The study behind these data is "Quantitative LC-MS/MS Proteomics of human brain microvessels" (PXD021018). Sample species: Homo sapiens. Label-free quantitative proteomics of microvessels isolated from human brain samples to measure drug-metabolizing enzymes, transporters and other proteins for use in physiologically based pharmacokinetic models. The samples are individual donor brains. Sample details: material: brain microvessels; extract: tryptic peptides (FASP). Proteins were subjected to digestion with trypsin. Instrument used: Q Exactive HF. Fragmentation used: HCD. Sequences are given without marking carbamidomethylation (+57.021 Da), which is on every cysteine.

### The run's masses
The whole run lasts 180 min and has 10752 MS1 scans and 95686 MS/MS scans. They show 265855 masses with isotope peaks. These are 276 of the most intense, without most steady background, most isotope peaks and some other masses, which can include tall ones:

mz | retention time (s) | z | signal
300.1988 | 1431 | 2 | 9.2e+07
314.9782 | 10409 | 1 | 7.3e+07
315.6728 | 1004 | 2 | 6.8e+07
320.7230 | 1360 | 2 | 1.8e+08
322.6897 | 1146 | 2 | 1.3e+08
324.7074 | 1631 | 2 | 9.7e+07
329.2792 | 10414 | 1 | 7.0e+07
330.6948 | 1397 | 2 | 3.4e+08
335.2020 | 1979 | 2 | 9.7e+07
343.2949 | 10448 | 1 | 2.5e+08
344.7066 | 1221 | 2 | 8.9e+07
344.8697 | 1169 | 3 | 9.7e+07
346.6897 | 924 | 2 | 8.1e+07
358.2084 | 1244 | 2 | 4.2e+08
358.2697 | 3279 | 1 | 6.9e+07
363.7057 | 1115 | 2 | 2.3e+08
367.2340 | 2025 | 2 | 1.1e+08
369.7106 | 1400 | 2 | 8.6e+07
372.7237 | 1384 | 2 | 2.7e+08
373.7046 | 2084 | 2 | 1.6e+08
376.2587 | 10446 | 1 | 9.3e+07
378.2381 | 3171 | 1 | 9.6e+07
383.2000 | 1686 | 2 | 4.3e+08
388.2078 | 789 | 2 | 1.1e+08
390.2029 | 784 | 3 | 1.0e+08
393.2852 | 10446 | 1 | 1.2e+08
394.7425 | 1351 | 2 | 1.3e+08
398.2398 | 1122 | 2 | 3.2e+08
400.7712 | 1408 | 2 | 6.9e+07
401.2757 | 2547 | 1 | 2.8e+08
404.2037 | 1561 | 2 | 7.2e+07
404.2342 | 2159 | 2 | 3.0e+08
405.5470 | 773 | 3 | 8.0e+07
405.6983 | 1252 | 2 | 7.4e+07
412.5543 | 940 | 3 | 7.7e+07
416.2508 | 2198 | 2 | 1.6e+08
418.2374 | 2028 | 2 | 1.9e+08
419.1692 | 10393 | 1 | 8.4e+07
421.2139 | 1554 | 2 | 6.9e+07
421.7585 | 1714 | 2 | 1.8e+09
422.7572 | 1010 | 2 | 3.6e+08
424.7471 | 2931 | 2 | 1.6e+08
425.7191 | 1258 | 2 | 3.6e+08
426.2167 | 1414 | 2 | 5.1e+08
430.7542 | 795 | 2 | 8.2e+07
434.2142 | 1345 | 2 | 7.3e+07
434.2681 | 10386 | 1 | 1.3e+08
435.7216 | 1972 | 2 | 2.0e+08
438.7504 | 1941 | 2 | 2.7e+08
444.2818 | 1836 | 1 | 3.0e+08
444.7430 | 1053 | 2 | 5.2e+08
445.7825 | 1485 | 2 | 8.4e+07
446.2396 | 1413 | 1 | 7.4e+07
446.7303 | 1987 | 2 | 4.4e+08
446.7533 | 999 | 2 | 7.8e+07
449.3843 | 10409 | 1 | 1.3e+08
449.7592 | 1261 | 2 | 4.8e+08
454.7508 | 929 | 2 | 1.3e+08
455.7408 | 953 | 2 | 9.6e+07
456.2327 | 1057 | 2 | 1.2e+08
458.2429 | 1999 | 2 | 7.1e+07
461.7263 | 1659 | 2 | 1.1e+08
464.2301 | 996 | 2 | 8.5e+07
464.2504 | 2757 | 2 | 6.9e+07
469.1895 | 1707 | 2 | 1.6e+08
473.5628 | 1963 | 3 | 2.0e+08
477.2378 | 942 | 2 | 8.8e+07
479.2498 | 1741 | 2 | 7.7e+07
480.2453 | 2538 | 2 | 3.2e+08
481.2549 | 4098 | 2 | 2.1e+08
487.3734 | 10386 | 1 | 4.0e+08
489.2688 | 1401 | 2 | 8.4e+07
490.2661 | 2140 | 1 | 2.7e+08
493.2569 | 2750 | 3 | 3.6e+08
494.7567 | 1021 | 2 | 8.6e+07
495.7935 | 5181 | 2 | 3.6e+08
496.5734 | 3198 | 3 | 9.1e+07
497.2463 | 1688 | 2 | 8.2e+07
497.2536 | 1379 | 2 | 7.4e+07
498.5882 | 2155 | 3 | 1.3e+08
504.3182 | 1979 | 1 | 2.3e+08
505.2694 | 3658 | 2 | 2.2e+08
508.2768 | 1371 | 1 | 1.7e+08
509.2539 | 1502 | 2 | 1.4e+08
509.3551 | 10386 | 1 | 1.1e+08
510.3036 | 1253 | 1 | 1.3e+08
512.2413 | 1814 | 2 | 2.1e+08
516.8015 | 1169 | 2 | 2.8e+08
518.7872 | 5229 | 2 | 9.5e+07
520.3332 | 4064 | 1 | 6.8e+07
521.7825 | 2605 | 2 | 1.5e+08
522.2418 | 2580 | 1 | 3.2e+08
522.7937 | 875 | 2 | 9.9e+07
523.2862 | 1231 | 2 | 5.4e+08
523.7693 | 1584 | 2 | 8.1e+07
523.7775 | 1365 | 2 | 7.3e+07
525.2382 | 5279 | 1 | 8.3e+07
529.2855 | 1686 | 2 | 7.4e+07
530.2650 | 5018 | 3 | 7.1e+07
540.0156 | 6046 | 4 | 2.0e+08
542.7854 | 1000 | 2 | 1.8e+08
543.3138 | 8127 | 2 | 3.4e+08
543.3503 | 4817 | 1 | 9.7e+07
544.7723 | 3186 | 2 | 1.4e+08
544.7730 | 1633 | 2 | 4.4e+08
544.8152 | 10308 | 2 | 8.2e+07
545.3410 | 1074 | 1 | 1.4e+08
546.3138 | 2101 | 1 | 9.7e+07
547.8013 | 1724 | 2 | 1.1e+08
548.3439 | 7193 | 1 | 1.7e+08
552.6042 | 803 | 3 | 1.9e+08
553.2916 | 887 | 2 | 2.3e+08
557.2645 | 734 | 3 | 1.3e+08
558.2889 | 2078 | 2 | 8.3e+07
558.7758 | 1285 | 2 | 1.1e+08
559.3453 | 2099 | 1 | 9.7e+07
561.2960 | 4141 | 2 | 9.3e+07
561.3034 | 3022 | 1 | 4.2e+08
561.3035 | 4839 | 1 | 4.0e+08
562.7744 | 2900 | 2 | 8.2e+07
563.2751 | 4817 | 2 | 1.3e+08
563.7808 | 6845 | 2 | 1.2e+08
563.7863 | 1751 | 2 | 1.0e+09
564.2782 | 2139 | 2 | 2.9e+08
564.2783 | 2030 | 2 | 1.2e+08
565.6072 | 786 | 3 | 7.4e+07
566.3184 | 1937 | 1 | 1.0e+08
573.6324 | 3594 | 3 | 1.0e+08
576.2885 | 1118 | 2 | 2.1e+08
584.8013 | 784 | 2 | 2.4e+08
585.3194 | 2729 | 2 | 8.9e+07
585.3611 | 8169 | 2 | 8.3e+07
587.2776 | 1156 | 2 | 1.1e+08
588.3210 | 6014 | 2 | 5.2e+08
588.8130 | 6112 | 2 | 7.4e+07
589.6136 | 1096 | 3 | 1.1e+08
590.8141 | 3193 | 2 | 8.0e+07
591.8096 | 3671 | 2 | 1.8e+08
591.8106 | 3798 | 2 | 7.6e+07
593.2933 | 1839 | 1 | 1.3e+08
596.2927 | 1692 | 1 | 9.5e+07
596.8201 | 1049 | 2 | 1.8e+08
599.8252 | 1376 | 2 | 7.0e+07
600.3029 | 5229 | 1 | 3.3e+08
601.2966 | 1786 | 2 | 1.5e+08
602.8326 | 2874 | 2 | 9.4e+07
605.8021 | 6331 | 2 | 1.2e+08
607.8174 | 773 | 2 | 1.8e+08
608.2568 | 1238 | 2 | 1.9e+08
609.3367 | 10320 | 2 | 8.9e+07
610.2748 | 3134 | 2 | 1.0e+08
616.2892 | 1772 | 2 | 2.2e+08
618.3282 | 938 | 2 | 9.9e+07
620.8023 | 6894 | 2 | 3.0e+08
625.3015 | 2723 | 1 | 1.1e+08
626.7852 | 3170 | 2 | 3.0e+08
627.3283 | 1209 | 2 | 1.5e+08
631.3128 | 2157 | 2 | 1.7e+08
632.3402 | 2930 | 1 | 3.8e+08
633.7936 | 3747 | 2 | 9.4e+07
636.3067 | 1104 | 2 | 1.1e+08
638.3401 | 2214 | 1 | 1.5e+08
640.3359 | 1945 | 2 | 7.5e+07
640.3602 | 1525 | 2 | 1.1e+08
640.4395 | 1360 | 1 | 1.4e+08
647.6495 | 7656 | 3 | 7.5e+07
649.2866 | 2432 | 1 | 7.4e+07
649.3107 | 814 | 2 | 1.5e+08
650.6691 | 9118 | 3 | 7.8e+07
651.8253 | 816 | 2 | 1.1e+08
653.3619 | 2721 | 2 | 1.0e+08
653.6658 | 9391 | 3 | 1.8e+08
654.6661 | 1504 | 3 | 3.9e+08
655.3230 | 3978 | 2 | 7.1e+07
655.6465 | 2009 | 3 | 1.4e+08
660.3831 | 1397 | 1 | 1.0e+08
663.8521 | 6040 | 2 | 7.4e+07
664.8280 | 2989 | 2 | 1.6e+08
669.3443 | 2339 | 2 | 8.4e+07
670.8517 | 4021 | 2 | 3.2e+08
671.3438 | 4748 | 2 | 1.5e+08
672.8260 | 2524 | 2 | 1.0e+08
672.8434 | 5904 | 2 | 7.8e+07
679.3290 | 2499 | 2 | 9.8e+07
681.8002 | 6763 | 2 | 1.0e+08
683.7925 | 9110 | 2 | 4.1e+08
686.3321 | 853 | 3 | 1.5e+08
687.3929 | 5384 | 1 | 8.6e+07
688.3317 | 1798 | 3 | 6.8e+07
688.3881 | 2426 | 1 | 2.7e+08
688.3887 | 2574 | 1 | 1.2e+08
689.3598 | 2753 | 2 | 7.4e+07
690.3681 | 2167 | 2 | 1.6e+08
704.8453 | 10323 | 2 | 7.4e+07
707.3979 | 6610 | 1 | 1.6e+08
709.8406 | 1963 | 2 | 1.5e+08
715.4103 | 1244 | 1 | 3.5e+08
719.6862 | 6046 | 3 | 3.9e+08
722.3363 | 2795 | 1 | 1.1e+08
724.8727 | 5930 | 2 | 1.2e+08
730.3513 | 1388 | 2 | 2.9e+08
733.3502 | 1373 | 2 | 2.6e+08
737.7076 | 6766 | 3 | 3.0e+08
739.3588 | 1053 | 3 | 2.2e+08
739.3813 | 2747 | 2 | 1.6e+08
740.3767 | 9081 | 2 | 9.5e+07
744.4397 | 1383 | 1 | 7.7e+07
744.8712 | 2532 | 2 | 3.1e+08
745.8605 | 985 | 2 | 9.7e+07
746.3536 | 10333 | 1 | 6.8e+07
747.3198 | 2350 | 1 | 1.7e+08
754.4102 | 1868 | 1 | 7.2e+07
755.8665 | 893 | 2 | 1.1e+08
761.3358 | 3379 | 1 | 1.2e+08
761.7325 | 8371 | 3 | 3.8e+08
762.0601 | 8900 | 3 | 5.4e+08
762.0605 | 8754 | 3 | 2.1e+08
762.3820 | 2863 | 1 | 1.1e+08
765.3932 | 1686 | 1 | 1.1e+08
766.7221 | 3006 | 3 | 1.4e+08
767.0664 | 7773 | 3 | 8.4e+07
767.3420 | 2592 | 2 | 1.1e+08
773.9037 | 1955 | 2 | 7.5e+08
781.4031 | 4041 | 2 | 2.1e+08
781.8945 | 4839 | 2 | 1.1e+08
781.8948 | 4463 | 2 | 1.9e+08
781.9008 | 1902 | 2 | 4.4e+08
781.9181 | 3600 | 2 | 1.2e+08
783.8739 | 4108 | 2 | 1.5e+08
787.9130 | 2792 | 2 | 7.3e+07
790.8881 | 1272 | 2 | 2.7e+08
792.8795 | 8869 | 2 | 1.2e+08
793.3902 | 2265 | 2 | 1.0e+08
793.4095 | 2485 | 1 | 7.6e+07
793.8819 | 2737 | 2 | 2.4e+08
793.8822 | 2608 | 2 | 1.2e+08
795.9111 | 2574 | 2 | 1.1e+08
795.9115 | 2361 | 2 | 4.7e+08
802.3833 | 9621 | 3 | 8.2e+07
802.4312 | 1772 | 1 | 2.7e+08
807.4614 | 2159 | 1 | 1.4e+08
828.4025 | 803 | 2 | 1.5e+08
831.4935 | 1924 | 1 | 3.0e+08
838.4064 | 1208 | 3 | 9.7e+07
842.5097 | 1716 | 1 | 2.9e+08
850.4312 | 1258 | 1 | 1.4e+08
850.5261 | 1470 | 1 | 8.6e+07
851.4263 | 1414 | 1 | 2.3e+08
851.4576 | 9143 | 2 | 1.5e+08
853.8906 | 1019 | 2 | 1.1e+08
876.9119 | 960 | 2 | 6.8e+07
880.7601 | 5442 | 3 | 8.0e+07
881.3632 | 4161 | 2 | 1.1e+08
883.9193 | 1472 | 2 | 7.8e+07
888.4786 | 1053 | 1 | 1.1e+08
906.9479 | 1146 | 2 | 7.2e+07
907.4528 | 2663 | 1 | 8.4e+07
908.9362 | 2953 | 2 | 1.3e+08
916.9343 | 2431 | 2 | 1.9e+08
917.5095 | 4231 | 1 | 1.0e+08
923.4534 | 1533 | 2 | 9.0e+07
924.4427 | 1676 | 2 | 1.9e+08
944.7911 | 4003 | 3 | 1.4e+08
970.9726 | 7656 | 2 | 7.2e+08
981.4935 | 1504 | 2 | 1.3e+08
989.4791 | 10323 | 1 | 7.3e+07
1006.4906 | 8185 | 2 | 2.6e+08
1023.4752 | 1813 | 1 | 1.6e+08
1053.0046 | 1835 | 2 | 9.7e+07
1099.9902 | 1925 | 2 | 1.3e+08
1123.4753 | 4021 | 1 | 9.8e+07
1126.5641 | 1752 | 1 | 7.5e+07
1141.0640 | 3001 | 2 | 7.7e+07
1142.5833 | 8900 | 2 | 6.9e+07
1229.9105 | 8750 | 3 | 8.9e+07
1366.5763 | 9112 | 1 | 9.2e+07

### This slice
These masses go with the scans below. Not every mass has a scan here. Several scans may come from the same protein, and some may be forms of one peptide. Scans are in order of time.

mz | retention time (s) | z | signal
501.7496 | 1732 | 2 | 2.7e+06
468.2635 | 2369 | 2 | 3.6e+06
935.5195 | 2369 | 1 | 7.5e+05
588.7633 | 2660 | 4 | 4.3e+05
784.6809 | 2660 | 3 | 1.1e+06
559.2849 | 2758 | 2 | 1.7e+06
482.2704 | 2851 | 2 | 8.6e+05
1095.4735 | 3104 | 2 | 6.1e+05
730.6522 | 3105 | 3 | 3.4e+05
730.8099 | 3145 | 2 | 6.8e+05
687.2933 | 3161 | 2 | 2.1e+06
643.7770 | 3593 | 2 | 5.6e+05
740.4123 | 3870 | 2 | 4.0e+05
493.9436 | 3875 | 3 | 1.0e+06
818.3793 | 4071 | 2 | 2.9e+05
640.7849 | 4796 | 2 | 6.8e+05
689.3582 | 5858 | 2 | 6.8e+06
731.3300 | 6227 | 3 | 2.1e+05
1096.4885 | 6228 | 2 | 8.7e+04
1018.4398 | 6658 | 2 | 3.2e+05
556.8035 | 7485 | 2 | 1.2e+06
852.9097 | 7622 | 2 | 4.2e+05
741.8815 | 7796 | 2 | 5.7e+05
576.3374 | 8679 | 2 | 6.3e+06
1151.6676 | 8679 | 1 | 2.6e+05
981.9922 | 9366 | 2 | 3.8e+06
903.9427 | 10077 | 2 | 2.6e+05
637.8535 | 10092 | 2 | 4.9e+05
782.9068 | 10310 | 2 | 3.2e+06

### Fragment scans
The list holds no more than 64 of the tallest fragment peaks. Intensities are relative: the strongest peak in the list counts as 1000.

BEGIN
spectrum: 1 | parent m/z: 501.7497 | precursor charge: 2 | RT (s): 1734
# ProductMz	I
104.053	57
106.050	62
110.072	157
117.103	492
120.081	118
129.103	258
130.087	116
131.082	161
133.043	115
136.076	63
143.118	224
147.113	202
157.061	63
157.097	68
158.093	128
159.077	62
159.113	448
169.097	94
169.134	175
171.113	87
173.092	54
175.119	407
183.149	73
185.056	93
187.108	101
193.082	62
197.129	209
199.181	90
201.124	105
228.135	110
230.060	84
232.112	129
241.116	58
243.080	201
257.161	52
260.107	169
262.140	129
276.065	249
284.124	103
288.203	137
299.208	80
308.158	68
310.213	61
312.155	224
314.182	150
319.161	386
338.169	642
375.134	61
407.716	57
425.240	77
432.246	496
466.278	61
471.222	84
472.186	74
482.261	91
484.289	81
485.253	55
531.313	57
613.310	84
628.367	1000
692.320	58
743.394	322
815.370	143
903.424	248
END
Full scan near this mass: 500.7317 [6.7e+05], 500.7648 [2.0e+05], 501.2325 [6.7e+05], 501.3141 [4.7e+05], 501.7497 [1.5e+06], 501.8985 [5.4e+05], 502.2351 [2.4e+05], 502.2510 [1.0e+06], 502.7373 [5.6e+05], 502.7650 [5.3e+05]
Proposed peptide: VCDPVLGDK, probability 99%
Source protein: Pyridoxal kinase (PDXK, O00764)
Peak labels:
628.367  y(6)
432.246  y(4)
319.161  y(3)
743.394  y(7)
129.103  y(1)-H2O
903.424  y(8)
312.155  internal-DPV
147.113  y(1)
260.107  b(2)
232.112  a(2)
262.140  y(2)
130.087  y(1)-NH3
133.043  imm(C(cam))
482.261  internal-PVLGD
425.240  internal-DPVL
472.186  b(4)
310.213  internal-PVL
375.134  b(3)
531.313  y(5)

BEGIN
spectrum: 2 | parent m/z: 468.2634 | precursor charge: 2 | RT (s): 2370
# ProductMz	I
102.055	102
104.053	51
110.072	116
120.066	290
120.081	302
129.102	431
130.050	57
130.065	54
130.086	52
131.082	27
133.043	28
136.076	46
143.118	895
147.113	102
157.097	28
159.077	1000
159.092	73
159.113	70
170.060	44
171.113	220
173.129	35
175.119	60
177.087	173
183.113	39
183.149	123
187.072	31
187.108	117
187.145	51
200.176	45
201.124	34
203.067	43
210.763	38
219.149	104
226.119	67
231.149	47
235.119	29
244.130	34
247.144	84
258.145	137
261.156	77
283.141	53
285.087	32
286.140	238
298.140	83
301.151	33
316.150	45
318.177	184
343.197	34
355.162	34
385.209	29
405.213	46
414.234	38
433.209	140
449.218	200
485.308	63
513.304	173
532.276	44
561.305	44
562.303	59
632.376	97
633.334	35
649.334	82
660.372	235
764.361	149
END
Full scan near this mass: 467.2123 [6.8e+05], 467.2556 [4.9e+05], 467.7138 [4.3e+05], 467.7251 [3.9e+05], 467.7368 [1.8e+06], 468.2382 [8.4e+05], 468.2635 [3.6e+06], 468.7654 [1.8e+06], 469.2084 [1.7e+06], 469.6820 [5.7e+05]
Proposed peptide: KVDAVFVGT, probability 99%
Source protein: Pyridoxal kinase (PDXK, O00764)
Peak labels:
159.077  y(2)-H2O
120.081  imm(F)
120.066  y(1)
286.140  internal-VDA
660.372  b(6)
177.087  y(2)
513.304  b(5)
433.209  internal-DAVF
258.145  y(3)-H2O
102.055  y(1)-H2O
632.376  a(6)
485.308  a(5)
405.213  y(4)-H2O
200.176  a(2)
414.234  b(4)
343.197  b(3)
385.209  internal-VDAV

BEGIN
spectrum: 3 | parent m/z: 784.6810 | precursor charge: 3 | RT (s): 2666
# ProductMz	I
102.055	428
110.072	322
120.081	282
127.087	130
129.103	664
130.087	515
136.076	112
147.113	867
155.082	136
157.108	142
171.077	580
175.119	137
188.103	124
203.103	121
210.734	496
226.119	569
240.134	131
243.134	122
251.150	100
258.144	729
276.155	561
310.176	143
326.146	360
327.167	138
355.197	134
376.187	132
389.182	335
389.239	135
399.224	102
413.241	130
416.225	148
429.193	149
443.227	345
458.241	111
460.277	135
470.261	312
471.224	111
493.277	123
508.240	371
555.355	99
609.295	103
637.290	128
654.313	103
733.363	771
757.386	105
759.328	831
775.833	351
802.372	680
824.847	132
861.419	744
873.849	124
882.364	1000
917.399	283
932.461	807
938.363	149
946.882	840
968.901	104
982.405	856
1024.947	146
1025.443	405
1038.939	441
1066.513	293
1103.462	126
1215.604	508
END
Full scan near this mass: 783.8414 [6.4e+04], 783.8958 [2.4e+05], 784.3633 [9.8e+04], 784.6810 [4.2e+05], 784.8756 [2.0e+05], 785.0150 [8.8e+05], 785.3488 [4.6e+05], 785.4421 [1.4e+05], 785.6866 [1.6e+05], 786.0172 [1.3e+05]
Proposed peptide: RESVASGDDRAEEDMDEAIEK, probability 99%
Source protein: Microtubule-associated protein 1B (MAP1B, P46821)
Peak labels:
882.364  b(16)++
147.113  y(1)
982.405  b(18)++
946.882  b(17)++
759.328  b(14)++
258.144  y(2)-H2O
802.372  b(8)
129.103  y(1)-H2O
276.155  y(2)
130.087  y(1)-NH3
1038.939  b(19)++
102.055  imm(E)
1025.443  y(19)-NH3++
775.833  y(13)++
917.399  b(9)
938.363  b(17)-NH3++
1024.947  y(19)-H2O++
460.277  y(4)
389.239  y(3)
824.847  b(15)++
637.290  b(12)++
1103.462  b(20)++
873.849  b(16)-NH3++
243.134  internal-IE

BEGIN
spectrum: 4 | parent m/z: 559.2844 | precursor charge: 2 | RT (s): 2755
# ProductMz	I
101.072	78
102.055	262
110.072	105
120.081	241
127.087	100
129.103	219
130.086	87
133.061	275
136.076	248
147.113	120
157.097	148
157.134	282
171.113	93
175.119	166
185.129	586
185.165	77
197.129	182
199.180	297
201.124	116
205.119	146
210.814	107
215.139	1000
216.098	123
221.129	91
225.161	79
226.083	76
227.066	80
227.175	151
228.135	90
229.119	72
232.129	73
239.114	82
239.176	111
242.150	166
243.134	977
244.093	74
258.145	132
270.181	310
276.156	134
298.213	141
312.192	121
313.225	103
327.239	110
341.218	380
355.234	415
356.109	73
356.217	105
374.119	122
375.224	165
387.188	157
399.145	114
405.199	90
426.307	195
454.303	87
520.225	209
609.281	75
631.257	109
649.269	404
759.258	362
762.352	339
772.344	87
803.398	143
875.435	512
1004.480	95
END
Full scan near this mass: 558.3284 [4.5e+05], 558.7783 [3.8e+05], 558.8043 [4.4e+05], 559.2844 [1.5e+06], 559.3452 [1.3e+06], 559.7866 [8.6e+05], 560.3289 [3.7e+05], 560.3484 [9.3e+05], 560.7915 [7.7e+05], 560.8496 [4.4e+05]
Proposed peptide: LELIEDEEK, probability 99%
Source protein: Microtubule-associated protein 1B (MAP1B, P46821)
Peak labels:
215.139  a(2)
243.134  b(2)
875.435  y(7)
649.269  y(5)
762.352  y(6)
102.055  imm(E)
129.103  y(1)-H2O
520.225  y(4)
387.188  y(3)-H2O
276.156  y(2)
258.145  y(2)-H2O
374.119  internal-EDE
147.113  y(1)
631.257  y(5)-H2O
356.217  b(3)
1004.480  y(8)
405.199  y(3)
130.086  y(1)-NH3
356.109  internal-EDE-H2O

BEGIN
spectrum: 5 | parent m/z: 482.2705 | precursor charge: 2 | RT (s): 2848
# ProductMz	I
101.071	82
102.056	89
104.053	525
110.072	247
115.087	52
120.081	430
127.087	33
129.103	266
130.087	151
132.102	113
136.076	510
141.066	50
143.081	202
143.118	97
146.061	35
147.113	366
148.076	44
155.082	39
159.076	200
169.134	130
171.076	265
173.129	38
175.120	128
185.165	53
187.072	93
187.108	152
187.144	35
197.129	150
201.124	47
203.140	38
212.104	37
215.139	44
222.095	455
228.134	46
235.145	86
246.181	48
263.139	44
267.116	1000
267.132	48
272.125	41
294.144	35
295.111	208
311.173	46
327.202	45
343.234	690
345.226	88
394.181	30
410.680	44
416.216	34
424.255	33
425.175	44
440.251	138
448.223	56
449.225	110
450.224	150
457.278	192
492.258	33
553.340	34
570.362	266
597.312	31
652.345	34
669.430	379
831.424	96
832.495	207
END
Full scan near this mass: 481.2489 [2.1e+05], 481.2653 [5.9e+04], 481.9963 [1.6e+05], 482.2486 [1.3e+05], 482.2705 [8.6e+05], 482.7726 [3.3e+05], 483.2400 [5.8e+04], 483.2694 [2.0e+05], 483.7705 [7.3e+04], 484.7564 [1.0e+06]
Proposed peptide: MYVLNPVK, probability 99%
Source protein: Microtubule-associated protein 1B (MAP1B, P46821) (or a close relative)
Peak labels:
267.116  a(2)
343.234  y(3)
104.053  imm(M)
136.076  imm(Y)
669.430  y(6)
147.113  y(1)
129.103  y(1)-H2O
570.362  y(5)
295.111  b(2)
832.495  y(7)
457.278  y(4)
130.087  y(1)-NH3
197.129  internal-PV
440.251  y(4)-NH3
169.134  internal-PV-CO
235.145  internal-YV-CO
246.181  y(2)
228.134  internal-LN
311.173  internal-NPV
327.202  internal-VLN
263.139  internal-YV
212.104  internal-NP
553.340  y(5)-NH3
424.255  internal-VLNP
394.181  b(3)

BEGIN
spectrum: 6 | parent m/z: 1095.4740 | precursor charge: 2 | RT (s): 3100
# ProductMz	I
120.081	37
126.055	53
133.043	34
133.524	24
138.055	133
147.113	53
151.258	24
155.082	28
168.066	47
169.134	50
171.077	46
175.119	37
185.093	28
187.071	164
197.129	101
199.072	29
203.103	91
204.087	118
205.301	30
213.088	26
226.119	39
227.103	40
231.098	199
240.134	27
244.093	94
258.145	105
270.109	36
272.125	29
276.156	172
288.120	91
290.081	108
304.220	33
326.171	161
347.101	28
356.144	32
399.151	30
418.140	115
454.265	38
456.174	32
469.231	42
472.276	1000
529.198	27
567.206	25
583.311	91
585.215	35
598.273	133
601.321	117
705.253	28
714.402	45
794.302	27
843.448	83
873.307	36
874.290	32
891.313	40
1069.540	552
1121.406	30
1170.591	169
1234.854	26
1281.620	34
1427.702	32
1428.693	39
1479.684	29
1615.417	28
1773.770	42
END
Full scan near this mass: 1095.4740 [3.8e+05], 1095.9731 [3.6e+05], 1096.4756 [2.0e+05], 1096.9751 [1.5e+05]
Proposed peptide: TEGEGECEQTPEELEPVEK, probability 99%
Source protein: Microtubule-associated protein 1B (MAP1B, P46821)
Peak labels:
472.276  y(4)
1069.540  y(9)
231.098  b(2)
276.156  y(2)
1170.591  y(10)
187.071  internal-EG
326.171  internal-EPV
598.273  internal-PEELE
601.321  y(5)
418.140  internal-CEQ
290.081  internal-EC
258.145  y(2)-H2O
197.129  internal-PV
244.093  internal-GEG
203.103  a(2)
288.120  b(3)
583.311  y(5)-H2O
843.448  y(7)
147.113  y(1)
169.134  internal-PV-CO
714.402  y(6)
469.231  internal-PEEL
227.103  internal-PE
1428.693  y(12) isotope
454.265  y(4)-H2O
270.109  b(3)-H2O
585.215  b(6)-H2O
133.043  imm(C(cam))
1281.620  y(11)-NH3
456.174  b(5)-H2O
356.144  internal-PEE
1427.702  y(12)
874.290  b(8)-H2O
399.151  b(4)-H2O
1121.406  b(10)
347.101  internal-GEC
213.088  b(2)-H2O

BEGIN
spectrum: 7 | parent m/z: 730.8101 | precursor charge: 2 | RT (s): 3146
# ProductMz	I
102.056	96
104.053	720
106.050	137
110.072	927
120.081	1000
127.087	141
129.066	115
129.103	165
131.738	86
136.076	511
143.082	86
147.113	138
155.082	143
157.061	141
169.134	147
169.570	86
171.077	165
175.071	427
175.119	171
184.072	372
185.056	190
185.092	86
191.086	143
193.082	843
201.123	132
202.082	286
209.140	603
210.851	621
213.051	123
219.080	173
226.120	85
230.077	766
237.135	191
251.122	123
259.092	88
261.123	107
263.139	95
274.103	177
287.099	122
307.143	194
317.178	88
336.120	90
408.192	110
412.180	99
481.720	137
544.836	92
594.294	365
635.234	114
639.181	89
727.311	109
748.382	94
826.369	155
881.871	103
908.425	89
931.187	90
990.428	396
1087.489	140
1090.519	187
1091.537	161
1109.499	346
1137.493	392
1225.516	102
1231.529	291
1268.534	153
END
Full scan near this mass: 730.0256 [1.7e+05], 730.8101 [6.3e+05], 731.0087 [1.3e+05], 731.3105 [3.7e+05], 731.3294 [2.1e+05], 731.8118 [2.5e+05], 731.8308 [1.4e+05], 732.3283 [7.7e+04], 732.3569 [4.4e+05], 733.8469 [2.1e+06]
Proposed peptide: NDGSAERPYFMSS, probability 99%
Source protein: Choline transporter-like protein 2 (SLC44A2, Q8IWA5)
Peak labels:
120.081  imm(F)
193.082  y(2)
230.077  b(2)
104.053  imm(M)
136.076  imm(Y)
175.071  y(2)-H2O
990.428  b(9)
1137.493  b(10)
1109.499  a(10)
1231.529  y(11)
202.082  a(2)
219.080  internal-MS
1268.534  b(11)
191.086  internal-MS-CO
1087.489  y(9)
106.050  y(1)
213.051  b(2)-NH3
287.099  b(3)
408.192  internal-PYF
261.123  internal-PY
102.056  imm(E)

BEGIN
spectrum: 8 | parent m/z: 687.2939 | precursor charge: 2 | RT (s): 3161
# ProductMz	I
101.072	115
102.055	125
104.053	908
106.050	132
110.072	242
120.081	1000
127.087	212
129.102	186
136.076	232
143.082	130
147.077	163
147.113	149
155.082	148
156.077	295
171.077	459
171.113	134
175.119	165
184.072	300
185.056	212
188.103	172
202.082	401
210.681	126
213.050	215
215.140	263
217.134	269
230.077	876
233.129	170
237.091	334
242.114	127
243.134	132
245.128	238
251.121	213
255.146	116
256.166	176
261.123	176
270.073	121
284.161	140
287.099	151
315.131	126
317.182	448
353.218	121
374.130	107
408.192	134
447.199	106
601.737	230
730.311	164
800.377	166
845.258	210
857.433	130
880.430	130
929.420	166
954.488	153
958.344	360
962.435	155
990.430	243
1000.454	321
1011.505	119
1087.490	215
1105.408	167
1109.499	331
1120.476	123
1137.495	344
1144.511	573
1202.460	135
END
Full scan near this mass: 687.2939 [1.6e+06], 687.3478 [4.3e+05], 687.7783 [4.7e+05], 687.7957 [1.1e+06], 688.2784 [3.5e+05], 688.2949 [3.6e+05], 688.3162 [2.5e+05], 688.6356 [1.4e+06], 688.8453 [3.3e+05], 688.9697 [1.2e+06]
Relative to scan 7, the neutral mass is about 87.03 Da lighter. The peaks in common include scan 7's b(2), b(3), b(9), b(10) and y(1). Shifted by that mass: that scan's y(9) to 1000.454 (y(8) here), y(11) to 1144.511 (y(10) here).
Proposed peptide: NDGSAERPYFMS, probability 99%
Source protein: Choline transporter-like protein 2 (SLC44A2, Q8IWA5)
Peak labels:
120.081  imm(F)
104.053  imm(M)
230.077  b(2)
1144.511  y(10)
202.082  a(2)
1137.495  b(10)
237.091  y(2)
1109.499  a(10)
1000.454  y(8)
990.430  b(9)
136.076  imm(Y)
213.050  b(2)-NH3
1087.490  y(9)
261.123  internal-PY
233.129  internal-PY-CO
800.377  y(6)
929.420  y(7)
730.311  b(7)
962.435  a(9)
287.099  b(3)
408.192  internal-PYF
106.050  y(1)
102.055  imm(E)
1120.476  b(10)-NH3
270.073  b(3)-NH3
374.130  b(4)

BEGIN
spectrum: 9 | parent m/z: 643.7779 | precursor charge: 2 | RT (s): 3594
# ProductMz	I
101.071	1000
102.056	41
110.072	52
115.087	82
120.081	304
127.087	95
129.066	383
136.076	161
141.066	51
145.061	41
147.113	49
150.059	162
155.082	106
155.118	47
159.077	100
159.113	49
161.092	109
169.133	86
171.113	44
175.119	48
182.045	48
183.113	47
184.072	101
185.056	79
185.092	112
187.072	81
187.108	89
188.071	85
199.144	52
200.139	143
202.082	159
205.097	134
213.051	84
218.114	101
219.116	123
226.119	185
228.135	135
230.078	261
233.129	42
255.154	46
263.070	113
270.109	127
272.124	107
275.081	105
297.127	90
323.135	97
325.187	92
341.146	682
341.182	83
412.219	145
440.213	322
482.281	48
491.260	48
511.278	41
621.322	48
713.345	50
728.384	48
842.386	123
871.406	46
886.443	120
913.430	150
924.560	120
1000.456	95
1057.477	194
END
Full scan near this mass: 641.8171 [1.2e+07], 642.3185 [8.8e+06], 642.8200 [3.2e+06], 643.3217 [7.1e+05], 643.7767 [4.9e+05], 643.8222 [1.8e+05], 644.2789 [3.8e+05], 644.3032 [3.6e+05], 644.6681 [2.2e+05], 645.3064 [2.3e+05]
Compared with scan 8, this peptide measures about 87.03 Da lighter. The peaks in common include that scan's b(2). Shifted by that mass: scan 8's y(2) to 150.059 (y(1) here), y(6) to 713.345 (y(5) here), y(7) to 842.386 (y(6) here), y(8) to 913.430 (y(7) here), y(9) to 1000.456 (y(8) here).
Proposed peptide: NDGSAERPYFM, probability 99%
Source protein: Choline transporter-like protein 2 (SLC44A2, Q8IWA5)
Peak labels:
120.081  imm(F)
230.078  b(2)
1057.477  y(9)
150.059  y(1)
136.076  imm(Y)
202.082  a(2)
913.430  y(7)
842.386  y(6)
1000.456  y(8)
297.127  y(2)
213.051  b(2)-NH3
713.345  y(5)
102.056  imm(E)

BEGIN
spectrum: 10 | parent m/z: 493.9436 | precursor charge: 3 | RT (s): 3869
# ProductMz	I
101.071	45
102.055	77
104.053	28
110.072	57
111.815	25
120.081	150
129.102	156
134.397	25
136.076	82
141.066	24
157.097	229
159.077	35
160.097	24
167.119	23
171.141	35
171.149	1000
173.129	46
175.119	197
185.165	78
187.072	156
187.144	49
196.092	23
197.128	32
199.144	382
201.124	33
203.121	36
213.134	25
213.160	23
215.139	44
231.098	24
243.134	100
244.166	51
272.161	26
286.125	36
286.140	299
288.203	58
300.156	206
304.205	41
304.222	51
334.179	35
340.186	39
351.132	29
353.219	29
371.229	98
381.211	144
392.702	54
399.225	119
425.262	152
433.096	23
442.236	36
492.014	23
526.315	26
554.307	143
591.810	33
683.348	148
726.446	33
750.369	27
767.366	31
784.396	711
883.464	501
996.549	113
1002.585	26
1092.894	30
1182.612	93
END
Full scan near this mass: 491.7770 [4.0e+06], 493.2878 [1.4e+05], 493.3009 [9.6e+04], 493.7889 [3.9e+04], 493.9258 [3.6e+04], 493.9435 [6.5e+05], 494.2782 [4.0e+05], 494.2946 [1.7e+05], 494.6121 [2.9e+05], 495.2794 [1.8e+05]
Proposed peptide: VVVGEIVTEEHLR, probability 99%
Source protein: Microtubule-associated protein 1B (MAP1B, P46821)
Peak labels:
171.149  a(2)
784.396  y(6)
883.464  y(7)
199.144  b(2)
286.140  internal-VGE
157.097  internal-VG
300.156  internal-GEI
175.119  y(1)
129.102  internal-VG-CO
187.072  internal-GE
425.262  y(3)
683.348  y(5)
554.307  y(4)
399.225  internal-VGEI
996.549  y(8)
243.134  internal-EI
1182.612  y(10)
185.165  internal-IV-CO
102.055  imm(E)
288.203  y(2)
110.072  imm(H)
392.702  y(6)++
173.129  internal-VT-CO
215.139  internal-EI-CO
442.236  y(7)++
159.077  internal-GE-CO
201.124  internal-VT
591.810  y(10)++
767.366  y(6)-NH3
213.134  y(3)++
231.098  internal-TE
213.160  internal-IV

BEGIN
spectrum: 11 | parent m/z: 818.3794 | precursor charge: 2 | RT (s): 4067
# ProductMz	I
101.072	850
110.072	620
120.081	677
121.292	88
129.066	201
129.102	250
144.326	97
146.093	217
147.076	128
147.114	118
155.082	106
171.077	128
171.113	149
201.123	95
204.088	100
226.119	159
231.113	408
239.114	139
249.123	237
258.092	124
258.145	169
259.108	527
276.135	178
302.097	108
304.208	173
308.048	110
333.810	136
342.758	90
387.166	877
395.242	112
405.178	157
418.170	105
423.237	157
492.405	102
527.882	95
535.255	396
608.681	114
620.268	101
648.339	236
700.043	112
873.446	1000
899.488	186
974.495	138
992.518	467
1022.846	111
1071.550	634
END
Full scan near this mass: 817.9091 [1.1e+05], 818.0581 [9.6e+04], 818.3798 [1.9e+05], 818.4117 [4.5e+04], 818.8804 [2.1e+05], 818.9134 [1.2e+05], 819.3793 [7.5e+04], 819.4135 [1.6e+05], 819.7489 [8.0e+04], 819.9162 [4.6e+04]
Proposed peptide: EFQCPTPQICVEK, probability 99%
Source protein: Choline transporter-like protein 2 (SLC44A2, Q8IWA5)
Peak labels:
873.446  y(7)
387.166  b(3)-H2O
101.072  imm(Q)
120.081  imm(F)
1071.550  y(9)
259.108  b(2)-H2O
535.255  y(4)
129.102  y(1)-H2O
249.123  a(2)
648.339  y(5)
276.135  internal-FQ
258.145  y(2)-H2O
226.119  internal-PQ
405.178  b(3)
974.495  y(8)
258.092  internal-CP
147.114  y(1)

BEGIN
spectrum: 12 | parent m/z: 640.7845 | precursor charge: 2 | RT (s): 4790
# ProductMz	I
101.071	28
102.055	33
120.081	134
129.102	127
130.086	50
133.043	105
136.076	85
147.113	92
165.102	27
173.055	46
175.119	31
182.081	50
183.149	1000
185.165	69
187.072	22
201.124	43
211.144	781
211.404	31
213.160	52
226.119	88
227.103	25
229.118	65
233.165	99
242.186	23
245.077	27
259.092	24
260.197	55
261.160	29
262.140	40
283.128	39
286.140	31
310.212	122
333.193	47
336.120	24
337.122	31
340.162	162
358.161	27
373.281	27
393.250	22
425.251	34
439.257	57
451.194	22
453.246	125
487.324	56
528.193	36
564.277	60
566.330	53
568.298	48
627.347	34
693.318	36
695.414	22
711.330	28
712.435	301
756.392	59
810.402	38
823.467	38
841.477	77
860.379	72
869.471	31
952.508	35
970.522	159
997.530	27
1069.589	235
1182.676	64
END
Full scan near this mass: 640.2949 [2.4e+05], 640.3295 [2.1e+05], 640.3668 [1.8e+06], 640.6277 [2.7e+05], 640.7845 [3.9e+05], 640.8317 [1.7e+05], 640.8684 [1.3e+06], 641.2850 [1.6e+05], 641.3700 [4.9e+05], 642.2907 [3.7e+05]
Proposed peptide: LFCPEEGDWK, probability 60% / another sequence or form, probability 40%
Source protein: Microtubule-associated protein 1B (MAP1B, P46821), if the peptide is right
Peak labels:
120.081  imm(F)
129.102  y(1)-H2O
133.043  imm(C(cam))
233.165  a(2)
147.113  y(1)
860.379  y(7)
130.086  y(1)-NH3
333.193  y(2)
102.055  imm(E)
261.160  b(2)

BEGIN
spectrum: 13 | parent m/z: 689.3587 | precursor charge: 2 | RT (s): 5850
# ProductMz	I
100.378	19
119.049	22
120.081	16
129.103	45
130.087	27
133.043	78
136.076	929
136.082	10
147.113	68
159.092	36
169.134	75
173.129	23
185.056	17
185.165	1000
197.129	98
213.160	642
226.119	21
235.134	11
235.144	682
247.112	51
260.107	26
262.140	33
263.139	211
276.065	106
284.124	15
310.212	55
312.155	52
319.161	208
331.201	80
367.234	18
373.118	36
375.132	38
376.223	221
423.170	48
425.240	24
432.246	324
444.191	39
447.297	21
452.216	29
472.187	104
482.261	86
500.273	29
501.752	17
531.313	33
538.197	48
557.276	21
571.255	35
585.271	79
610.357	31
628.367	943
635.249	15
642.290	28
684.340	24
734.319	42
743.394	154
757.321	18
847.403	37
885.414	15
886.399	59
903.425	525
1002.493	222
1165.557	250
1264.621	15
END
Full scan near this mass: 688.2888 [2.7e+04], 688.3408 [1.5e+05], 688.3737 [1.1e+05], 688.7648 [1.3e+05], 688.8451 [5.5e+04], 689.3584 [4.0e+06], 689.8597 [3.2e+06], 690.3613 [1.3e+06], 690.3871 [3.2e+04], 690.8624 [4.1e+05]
Relative to scan 1, the neutral mass is about 375.22 Da heavier. The peaks in common include scan 1's y(1), y(2), y(3), y(4), y(5), y(6), y(7) and y(8). Shifted by that mass: scan 1's b(4) to 847.403 (b(7) here).
Proposed peptide: LVYVCDPVLGDK, probability 99%
Source protein: Pyridoxal kinase (PDXK, O00764)
Peak labels:
185.165  a(2)
628.367  y(6)
136.076  imm(Y)
235.144  internal-VY-CO
213.160  b(2)
903.425  y(8)
432.246  y(4)
1165.557  y(10)
1002.493  y(9)
376.223  b(3)
263.139  internal-VY
319.161  y(3)
743.394  y(7)
276.065  internal-CD
472.187  internal-VCDP
197.129  internal-PV
482.261  internal-PVLGD
133.043  imm(C(cam))
169.134  internal-PV-CO
147.113  y(1)
886.399  y(8)-NH3
310.212  internal-PVL
312.155  internal-DPV
423.170  internal-YVC
538.197  internal-YVCD
129.103  y(1)-H2O
375.132  internal-VCD
847.403  b(7)
373.118  internal-CDP
262.140  y(2)
531.313  y(5)
610.357  y(6)-H2O
452.216  y(8)++
130.087  y(1)-NH3
260.107  internal-VC
425.240  internal-DPVL
367.234  internal-PVLG
501.752  y(9)++
1264.621  y(11)
885.414  y(8)-H2O

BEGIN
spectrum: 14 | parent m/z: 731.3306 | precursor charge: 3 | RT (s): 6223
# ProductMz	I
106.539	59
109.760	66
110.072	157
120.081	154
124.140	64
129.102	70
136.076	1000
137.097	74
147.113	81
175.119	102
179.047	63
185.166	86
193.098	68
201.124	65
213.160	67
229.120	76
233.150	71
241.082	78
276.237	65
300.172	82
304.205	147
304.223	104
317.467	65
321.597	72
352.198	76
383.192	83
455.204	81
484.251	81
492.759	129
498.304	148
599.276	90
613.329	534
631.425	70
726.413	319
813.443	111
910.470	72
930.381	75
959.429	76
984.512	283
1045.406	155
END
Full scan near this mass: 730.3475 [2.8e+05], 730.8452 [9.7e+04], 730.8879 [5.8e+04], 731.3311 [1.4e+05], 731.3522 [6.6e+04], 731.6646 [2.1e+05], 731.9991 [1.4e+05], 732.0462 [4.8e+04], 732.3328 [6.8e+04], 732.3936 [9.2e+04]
Proposed peptide: RLLDDISNGYDDSEDGGHTL, probability 99%
Source protein: Microtubule-associated protein 1B (MAP1B, P46821)
Peak labels:
136.076  imm(Y)
613.329  b(5)
726.413  b(6)
984.512  b(9)
110.072  imm(H)
1045.406  y(10)
498.304  b(4)
492.759  b(9)++
813.443  b(7)
599.276  y(6)
484.251  y(5)
229.120  internal-LD
352.198  y(3)-H2O
930.381  y(9)
910.470  b(8)-NH3
233.150  y(2)
201.124  internal-IS

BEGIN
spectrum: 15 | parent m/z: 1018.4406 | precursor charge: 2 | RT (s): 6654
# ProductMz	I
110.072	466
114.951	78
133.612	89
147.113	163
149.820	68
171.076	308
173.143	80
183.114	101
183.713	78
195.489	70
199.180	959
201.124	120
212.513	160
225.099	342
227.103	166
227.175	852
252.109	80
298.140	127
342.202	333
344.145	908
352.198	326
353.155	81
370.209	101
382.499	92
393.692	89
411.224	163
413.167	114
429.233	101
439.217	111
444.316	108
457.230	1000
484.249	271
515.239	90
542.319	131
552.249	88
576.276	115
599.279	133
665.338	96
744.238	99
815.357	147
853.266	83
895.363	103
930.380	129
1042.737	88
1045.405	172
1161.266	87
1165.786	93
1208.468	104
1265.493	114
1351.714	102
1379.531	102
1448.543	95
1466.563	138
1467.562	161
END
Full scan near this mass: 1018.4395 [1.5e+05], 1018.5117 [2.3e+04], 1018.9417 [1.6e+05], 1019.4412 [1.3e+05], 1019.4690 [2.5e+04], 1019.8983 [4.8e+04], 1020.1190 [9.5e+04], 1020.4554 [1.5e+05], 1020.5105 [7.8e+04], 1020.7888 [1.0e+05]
Relative to scan 14, the neutral mass is about 156.10 Da lighter. Recurring here: that scan's y(5), y(6), y(9) and y(10). Shifted by that mass: scan 14's b(4) to 342.202 (b(3) here), b(5) to 457.230 (b(4) here).
Proposed peptide: LLDDISNGYDDSEDGGHTL, probability 99%
Source protein: Microtubule-associated protein 1B (MAP1B, P46821)
Peak labels:
457.230  b(4)
199.180  a(2)
344.145  internal-LDD
227.175  b(2)
110.072  imm(H)
342.202  b(3)
352.198  y(3)-H2O
484.249  y(5)
1045.405  y(10)
1467.562  y(14) isotope
815.357  y(8)
1466.563  y(14)
599.279  y(6)
930.380  y(9)
201.124  internal-IS
1265.493  y(12)
439.217  b(4)-H2O
1208.468  y(11)
1379.531  y(13)
370.209  y(3)
183.114  internal-IS-H2O
429.233  a(4)
1448.543  y(14)-H2O
353.155  internal-GGHT
252.109  internal-GGH

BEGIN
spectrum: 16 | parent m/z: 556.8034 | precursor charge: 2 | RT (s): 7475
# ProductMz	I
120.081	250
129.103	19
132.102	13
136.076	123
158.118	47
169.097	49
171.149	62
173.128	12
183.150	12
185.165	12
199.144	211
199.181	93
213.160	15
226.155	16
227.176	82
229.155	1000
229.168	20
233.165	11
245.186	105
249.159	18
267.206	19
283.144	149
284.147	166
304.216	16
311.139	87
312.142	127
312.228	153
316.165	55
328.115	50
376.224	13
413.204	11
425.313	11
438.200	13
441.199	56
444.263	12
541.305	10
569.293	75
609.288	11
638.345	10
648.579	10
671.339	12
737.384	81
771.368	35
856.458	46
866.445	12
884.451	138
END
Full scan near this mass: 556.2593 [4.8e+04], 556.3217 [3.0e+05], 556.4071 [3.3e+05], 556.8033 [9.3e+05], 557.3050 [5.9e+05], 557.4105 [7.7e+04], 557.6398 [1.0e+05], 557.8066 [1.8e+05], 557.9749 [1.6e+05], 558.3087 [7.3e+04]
Proposed peptide: KPDDLPAFPL, probability 99%
Source protein: Choline transporter-like protein 2 (SLC44A2, Q8IWA5)
Peak labels:
229.155  y(2)
120.081  imm(F)
884.451  b(8)
737.384  b(7)
569.293  b(5)
441.199  internal-PDDL
316.165  internal-PAF
328.115  internal-PDD
169.097  internal-PA
856.458  a(8)
226.155  b(2)
438.200  b(4)-H2O
376.224  y(3)
132.102  y(1)
866.445  b(8)-H2O
609.288  internal-PDDLPA

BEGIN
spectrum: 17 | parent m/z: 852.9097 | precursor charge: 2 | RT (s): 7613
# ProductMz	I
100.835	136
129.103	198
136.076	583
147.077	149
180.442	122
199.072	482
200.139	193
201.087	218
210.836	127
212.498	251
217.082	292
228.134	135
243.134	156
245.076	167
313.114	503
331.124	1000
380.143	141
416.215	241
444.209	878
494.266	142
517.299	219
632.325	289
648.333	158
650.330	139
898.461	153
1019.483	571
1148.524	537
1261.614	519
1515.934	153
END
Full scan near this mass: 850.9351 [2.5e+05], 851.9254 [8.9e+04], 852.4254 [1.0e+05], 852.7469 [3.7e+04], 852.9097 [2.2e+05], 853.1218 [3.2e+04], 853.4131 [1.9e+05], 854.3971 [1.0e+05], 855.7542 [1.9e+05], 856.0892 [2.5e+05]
Proposed peptide: DTNLIECNLDQELK, probability 99%
Source protein: Microtubule-associated protein 1B (MAP1B, P46821)
Peak labels:
331.124  b(3)
444.209  b(4)
1019.483  y(8)
1148.524  y(9)
1261.614  y(10)
313.114  b(3)-H2O
199.072  b(2)-H2O
217.082  b(2)
632.325  y(5)
416.215  a(4)
517.299  y(4)
129.103  y(1)-H2O
200.139  internal-NL-CO
243.134  internal-IE
228.134  internal-NL

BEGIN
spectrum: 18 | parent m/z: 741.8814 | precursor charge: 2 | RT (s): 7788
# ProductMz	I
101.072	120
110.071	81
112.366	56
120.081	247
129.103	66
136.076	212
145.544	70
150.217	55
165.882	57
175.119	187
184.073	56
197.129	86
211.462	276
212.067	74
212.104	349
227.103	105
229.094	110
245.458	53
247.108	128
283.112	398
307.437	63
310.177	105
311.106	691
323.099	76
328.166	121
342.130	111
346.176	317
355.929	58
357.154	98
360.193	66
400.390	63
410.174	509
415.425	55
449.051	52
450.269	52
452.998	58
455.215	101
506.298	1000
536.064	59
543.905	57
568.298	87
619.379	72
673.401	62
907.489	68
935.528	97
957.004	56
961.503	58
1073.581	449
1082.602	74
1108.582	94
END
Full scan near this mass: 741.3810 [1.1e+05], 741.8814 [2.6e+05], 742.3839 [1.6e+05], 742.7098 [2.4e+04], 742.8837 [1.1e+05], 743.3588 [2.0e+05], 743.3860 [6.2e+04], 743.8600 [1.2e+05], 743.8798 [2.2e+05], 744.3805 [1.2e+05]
Proposed peptide: M[Oxidation]YVPEDLLPVYK, probability 80% / another sequence or form, probability 20%
Source protein: Pyridoxal kinase (PDXK, O00764), if the peptide is right
Peak labels:
506.298  y(4)
311.106  b(2)
410.174  b(3)
1073.581  y(9)
283.112  a(2)
346.176  b(3)-CH4SO
136.076  imm(Y)
247.108  b(2)-CH4SO
342.130  internal-PED
227.103  internal-PE
310.177  y(2)
455.215  internal-PEDL
568.298  internal-PEDLL
197.129  internal-VP
619.379  y(5)
129.103  y(1)-H2O
360.193  internal-YVP

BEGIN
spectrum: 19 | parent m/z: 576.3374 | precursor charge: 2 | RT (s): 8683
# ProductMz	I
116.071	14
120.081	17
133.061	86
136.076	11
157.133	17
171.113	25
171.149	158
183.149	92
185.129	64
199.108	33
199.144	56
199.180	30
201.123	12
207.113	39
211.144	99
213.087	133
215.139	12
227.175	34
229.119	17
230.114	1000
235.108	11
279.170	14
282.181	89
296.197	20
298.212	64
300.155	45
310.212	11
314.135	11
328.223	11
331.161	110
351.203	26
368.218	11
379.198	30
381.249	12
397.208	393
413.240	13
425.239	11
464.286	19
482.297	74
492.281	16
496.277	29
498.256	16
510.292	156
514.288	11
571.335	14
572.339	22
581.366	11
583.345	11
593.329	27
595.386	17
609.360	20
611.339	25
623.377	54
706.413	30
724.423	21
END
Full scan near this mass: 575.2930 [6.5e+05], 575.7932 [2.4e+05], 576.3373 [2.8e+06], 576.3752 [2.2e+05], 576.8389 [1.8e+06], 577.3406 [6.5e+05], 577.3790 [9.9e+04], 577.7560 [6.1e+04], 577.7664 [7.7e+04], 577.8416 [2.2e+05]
Proposed peptide: VVPLADIITPN, probability 98%
Source protein: Pyridoxal kinase (PDXK, O00764)
Peak labels:
230.114  y(2)
397.208  internal-PLAD
171.149  a(2)
510.292  internal-PLADI
213.087  y(2)-NH3
331.161  y(3)
211.144  internal-PL
183.149  internal-PL-CO
282.181  internal-PLA
133.061  y(1)
185.129  internal-LA
199.144  b(2)
623.377  internal-PLADII
300.155  internal-LAD
227.175  internal-II
199.108  internal-TP
199.180  internal-II-CO
171.113  internal-TP-CO
296.197  b(3)
229.119  internal-DI
157.133  internal-LA-CO
413.240  internal-LADI
201.123  internal-DI-CO
381.249  internal-VPLA
215.139  internal-IT
310.212  internal-VPL
328.223  internal-IIT
314.135  y(3)-NH3

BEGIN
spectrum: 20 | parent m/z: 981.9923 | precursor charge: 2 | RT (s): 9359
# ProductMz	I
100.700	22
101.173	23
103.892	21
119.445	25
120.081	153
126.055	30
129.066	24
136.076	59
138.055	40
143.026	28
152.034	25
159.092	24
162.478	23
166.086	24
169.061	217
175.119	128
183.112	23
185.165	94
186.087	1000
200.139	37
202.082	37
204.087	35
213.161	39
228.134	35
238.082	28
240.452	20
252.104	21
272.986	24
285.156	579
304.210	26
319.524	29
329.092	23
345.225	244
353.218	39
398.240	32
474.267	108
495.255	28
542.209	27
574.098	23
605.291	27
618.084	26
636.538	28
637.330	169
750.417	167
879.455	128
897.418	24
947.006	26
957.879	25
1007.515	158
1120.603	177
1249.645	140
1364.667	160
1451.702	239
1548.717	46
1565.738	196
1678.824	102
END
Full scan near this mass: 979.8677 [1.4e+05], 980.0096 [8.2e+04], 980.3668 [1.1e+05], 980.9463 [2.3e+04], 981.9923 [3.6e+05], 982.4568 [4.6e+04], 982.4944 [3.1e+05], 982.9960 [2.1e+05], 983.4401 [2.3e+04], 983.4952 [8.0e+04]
Proposed peptide: GQVLNSDELQELYEGLR, probability 99%
Source protein: Pyridoxal kinase (PDXK, O00764)
Peak labels:
186.087  b(2)
285.156  b(3)
345.225  y(3)
1451.702  y(12)
169.061  b(2)-NH3
1565.738  y(13)
1120.603  y(9)
637.330  y(5)
750.417  y(6)
1364.667  y(11)
1007.515  y(8)
1249.645  y(10)
175.119  y(1)
879.455  y(7)
474.267  y(4)
1678.824  y(14)
185.165  internal-VL-CO
136.076  imm(Y)
1548.717  y(13)-NH3
213.161  internal-VL
200.139  internal-QV-CO
202.082  internal-NS
228.134  internal-QV
398.240  b(4)
495.255  b(5)-NH3

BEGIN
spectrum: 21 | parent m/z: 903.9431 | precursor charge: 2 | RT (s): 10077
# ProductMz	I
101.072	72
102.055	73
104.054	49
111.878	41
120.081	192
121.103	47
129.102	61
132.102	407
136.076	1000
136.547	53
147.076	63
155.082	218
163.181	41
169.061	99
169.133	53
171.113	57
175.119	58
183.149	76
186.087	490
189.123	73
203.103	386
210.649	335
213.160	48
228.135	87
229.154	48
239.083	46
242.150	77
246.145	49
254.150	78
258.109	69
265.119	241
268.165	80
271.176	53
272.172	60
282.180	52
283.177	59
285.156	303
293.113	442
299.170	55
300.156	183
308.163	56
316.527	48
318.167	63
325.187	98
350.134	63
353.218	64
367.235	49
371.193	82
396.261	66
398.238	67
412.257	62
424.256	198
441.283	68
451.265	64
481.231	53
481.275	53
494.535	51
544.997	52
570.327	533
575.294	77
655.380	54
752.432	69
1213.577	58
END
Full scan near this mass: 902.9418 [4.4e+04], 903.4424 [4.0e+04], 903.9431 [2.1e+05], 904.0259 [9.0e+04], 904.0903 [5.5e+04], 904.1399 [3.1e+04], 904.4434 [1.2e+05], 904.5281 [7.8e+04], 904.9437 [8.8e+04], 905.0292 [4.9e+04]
Compared with scan 20, the neutral mass is about 156.10 Da lighter. Recurring here: scan 20's b(2), b(3) and b(4). Moved by the same mass: scan 20's y(3) to 189.123 (y(2) here), y(4) to 318.167 (y(3) here), y(5) to 481.231 (y(4) here).
Proposed peptide: GQVLNSDELQELYEGL, probability 98%
Source protein: Pyridoxal kinase (PDXK, O00764)
Peak labels:
136.076  imm(Y)
186.087  b(2)
132.102  y(1)
285.156  b(3)
300.156  y(3)-H2O
169.061  b(2)-NH3
371.193  internal-ELQ
189.123  y(2)
102.055  imm(E)
101.072  imm(Q)
398.238  b(4)
318.167  y(3)
350.134  internal-YEG
1213.577  b(11)
171.113  y(2)-H2O
481.231  y(4)

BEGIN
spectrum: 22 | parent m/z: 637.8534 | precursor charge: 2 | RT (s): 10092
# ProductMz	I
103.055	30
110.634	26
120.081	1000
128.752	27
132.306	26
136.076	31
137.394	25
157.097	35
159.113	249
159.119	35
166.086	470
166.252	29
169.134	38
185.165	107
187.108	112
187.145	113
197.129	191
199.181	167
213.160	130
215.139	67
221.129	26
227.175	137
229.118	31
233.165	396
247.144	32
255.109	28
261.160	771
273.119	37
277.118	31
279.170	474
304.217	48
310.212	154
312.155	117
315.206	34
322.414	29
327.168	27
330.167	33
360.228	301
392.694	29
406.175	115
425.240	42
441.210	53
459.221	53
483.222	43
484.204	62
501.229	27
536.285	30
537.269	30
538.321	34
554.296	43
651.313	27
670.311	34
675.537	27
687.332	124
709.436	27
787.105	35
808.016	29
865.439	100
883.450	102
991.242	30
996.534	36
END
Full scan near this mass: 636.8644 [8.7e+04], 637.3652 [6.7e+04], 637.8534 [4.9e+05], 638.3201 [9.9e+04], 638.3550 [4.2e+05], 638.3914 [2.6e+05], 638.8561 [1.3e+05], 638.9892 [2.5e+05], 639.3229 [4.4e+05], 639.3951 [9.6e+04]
Proposed peptide: SVGNTIDPVILF, probability 99%
Source protein: Microtubule-associated protein 1B (MAP1B, P46821)
Peak labels:
120.081  imm(F)
261.160  y(2)-H2O
279.170  y(2)
166.086  y(1)
159.113  a(2)
197.129  internal-PV
199.181  internal-IL-CO
310.212  internal-PVI
227.175  internal-IL
213.160  internal-VI
687.332  b(7)
312.155  internal-DPV
187.145  internal-TI-CO
187.108  b(2)
185.165  internal-VI-CO
883.450  b(9)
865.439  b(9)-H2O
215.139  internal-TI
459.221  b(5)
441.210  b(5)-H2O
554.296  b(6)-H2O
425.240  internal-IDPV
169.134  internal-PV-CO
273.119  internal-GNT
996.534  b(10)
157.097  internal-VG
670.311  b(7)-NH3
330.167  internal-TID
229.118  internal-ID
255.109  internal-GNT-H2O

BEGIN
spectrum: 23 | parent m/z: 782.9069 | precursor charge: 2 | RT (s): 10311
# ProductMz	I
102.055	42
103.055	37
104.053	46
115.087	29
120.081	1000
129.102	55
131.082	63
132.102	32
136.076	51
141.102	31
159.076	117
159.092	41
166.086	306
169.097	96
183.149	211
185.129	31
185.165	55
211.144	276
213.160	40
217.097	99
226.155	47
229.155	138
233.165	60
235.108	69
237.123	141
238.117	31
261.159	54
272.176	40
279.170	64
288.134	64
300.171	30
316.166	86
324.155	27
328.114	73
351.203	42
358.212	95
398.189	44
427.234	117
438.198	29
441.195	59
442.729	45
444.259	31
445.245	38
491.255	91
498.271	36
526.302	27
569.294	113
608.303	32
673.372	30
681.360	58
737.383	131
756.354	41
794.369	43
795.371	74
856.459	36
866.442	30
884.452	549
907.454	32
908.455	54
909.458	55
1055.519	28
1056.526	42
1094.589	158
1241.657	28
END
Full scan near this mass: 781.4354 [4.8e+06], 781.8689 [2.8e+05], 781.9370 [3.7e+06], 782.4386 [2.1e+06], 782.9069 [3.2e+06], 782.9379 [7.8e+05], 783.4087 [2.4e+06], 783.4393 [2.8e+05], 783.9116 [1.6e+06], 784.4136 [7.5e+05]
Relative to scan 16, this peptide measures about 452.21 Da heavier. Shared peaks include scan 16's b(2), b(5), b(7) and b(8). Moved by the same mass: that scan's y(2) to 681.360 (y(6) here).
Proposed peptide: KPDDLPAFPLFSAF, probability 99%
Source protein: Choline transporter-like protein 2 (SLC44A2, Q8IWA5)
Peak labels:
120.081  imm(F)
884.452  b(8)
166.086  y(1)
211.144  internal-LP
183.149  internal-LP-CO
1094.589  b(10)
237.123  y(2)
737.383  b(7)
159.076  internal-SA
569.294  b(5)
217.097  internal-FS-H2O
169.097  internal-PA
358.212  internal-FPL
491.255  b(9)++
316.166  internal-PAF
328.114  internal-PDD
235.108  internal-FS
131.082  internal-SA-CO
233.165  internal-LF-CO
441.195  internal-PDDL
681.360  y(6)
261.159  internal-LF
226.155  b(2)
442.729  b(8)++
445.245  internal-PLFS
856.459  a(8)
141.102  internal-PA-CO
673.372  internal-PAFPLF
866.442  b(8)-H2O
438.198  b(4)-H2O
1241.657  b(11)
526.302  internal-PAFPL
324.155  y(3)

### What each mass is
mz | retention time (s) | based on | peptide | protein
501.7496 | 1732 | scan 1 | VCDPVLGDK | PDXK
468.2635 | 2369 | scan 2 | KVDAVFVGT | PDXK
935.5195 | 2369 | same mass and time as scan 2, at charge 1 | KVDAVFVGT | PDXK
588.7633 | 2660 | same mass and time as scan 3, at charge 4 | RESVASGDDRAEEDMDEAIEK | MAP1B
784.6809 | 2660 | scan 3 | RESVASGDDRAEEDMDEAIEK | MAP1B
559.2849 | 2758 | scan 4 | LELIEDEEK | MAP1B
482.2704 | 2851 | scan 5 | MYVLNPVK | MAP1B (or a close relative)
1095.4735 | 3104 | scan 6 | TEGEGECEQTPEELEPVEK | MAP1B
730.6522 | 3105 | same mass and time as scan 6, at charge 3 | TEGEGECEQTPEELEPVEK | MAP1B
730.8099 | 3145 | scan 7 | NDGSAERPYFMSS | SLC44A2
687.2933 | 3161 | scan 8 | NDGSAERPYFMS | SLC44A2
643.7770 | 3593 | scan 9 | NDGSAERPYFM | SLC44A2
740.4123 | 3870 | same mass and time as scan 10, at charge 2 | VVVGEIVTEEHLR | MAP1B
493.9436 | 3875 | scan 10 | VVVGEIVTEEHLR | MAP1B
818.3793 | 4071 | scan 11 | EFQCPTPQICVEK | SLC44A2
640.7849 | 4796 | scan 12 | LFCPEEGDWK (uncertain) | MAP1B, if the peptide is right
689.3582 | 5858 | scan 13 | LVYVCDPVLGDK | PDXK
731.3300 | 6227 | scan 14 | RLLDDISNGYDDSEDGGHTL | MAP1B
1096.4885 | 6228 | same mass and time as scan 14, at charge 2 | RLLDDISNGYDDSEDGGHTL | MAP1B
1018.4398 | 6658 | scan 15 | LLDDISNGYDDSEDGGHTL | MAP1B
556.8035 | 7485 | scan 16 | KPDDLPAFPL | SLC44A2
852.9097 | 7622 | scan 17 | DTNLIECNLDQELK | MAP1B
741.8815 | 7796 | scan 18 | M[Oxidation]YVPEDLLPVYK (uncertain) | PDXK, if the peptide is right
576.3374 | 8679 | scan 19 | VVPLADIITPN | PDXK
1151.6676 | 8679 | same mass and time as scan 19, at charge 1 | VVPLADIITPN | PDXK
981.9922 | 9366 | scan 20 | GQVLNSDELQELYEGLR | PDXK
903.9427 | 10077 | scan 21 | GQVLNSDELQELYEGL | PDXK
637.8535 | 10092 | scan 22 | SVGNTIDPVILF | MAP1B
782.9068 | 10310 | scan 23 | KPDDLPAFPLFSAF | SLC44A2

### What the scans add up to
- Scans 1, 2, 13, 19, 20 and 21: 6 peptides of Pyridoxal kinase (PDXK, O00764). These scans cover residues 54-70, 108-119, 140-150 and 225-233 of its 312 residues. Scan 18 may belong here too.
- Scans 3, 4, 5, 6, 10, 14, 15, 17 and 22: 9 peptides of Microtubule-associated protein 1B (MAP1B, P46821). These scans cover residues 41-53, 67-80, 401-412, 422-429, 858-866, 899-917, 990-1010 and 1982-2001 of its 2468 residues. 1 of the peptides could also come from a close relative. Scan 12 may belong here too.
- Scans 7, 8, 9, 11, 16 and 23: 6 peptides of Choline transporter-like protein 2 (SLC44A2, Q8IWA5). These scans cover residues 103-115, 481-494 and 678-690 of its 706 residues.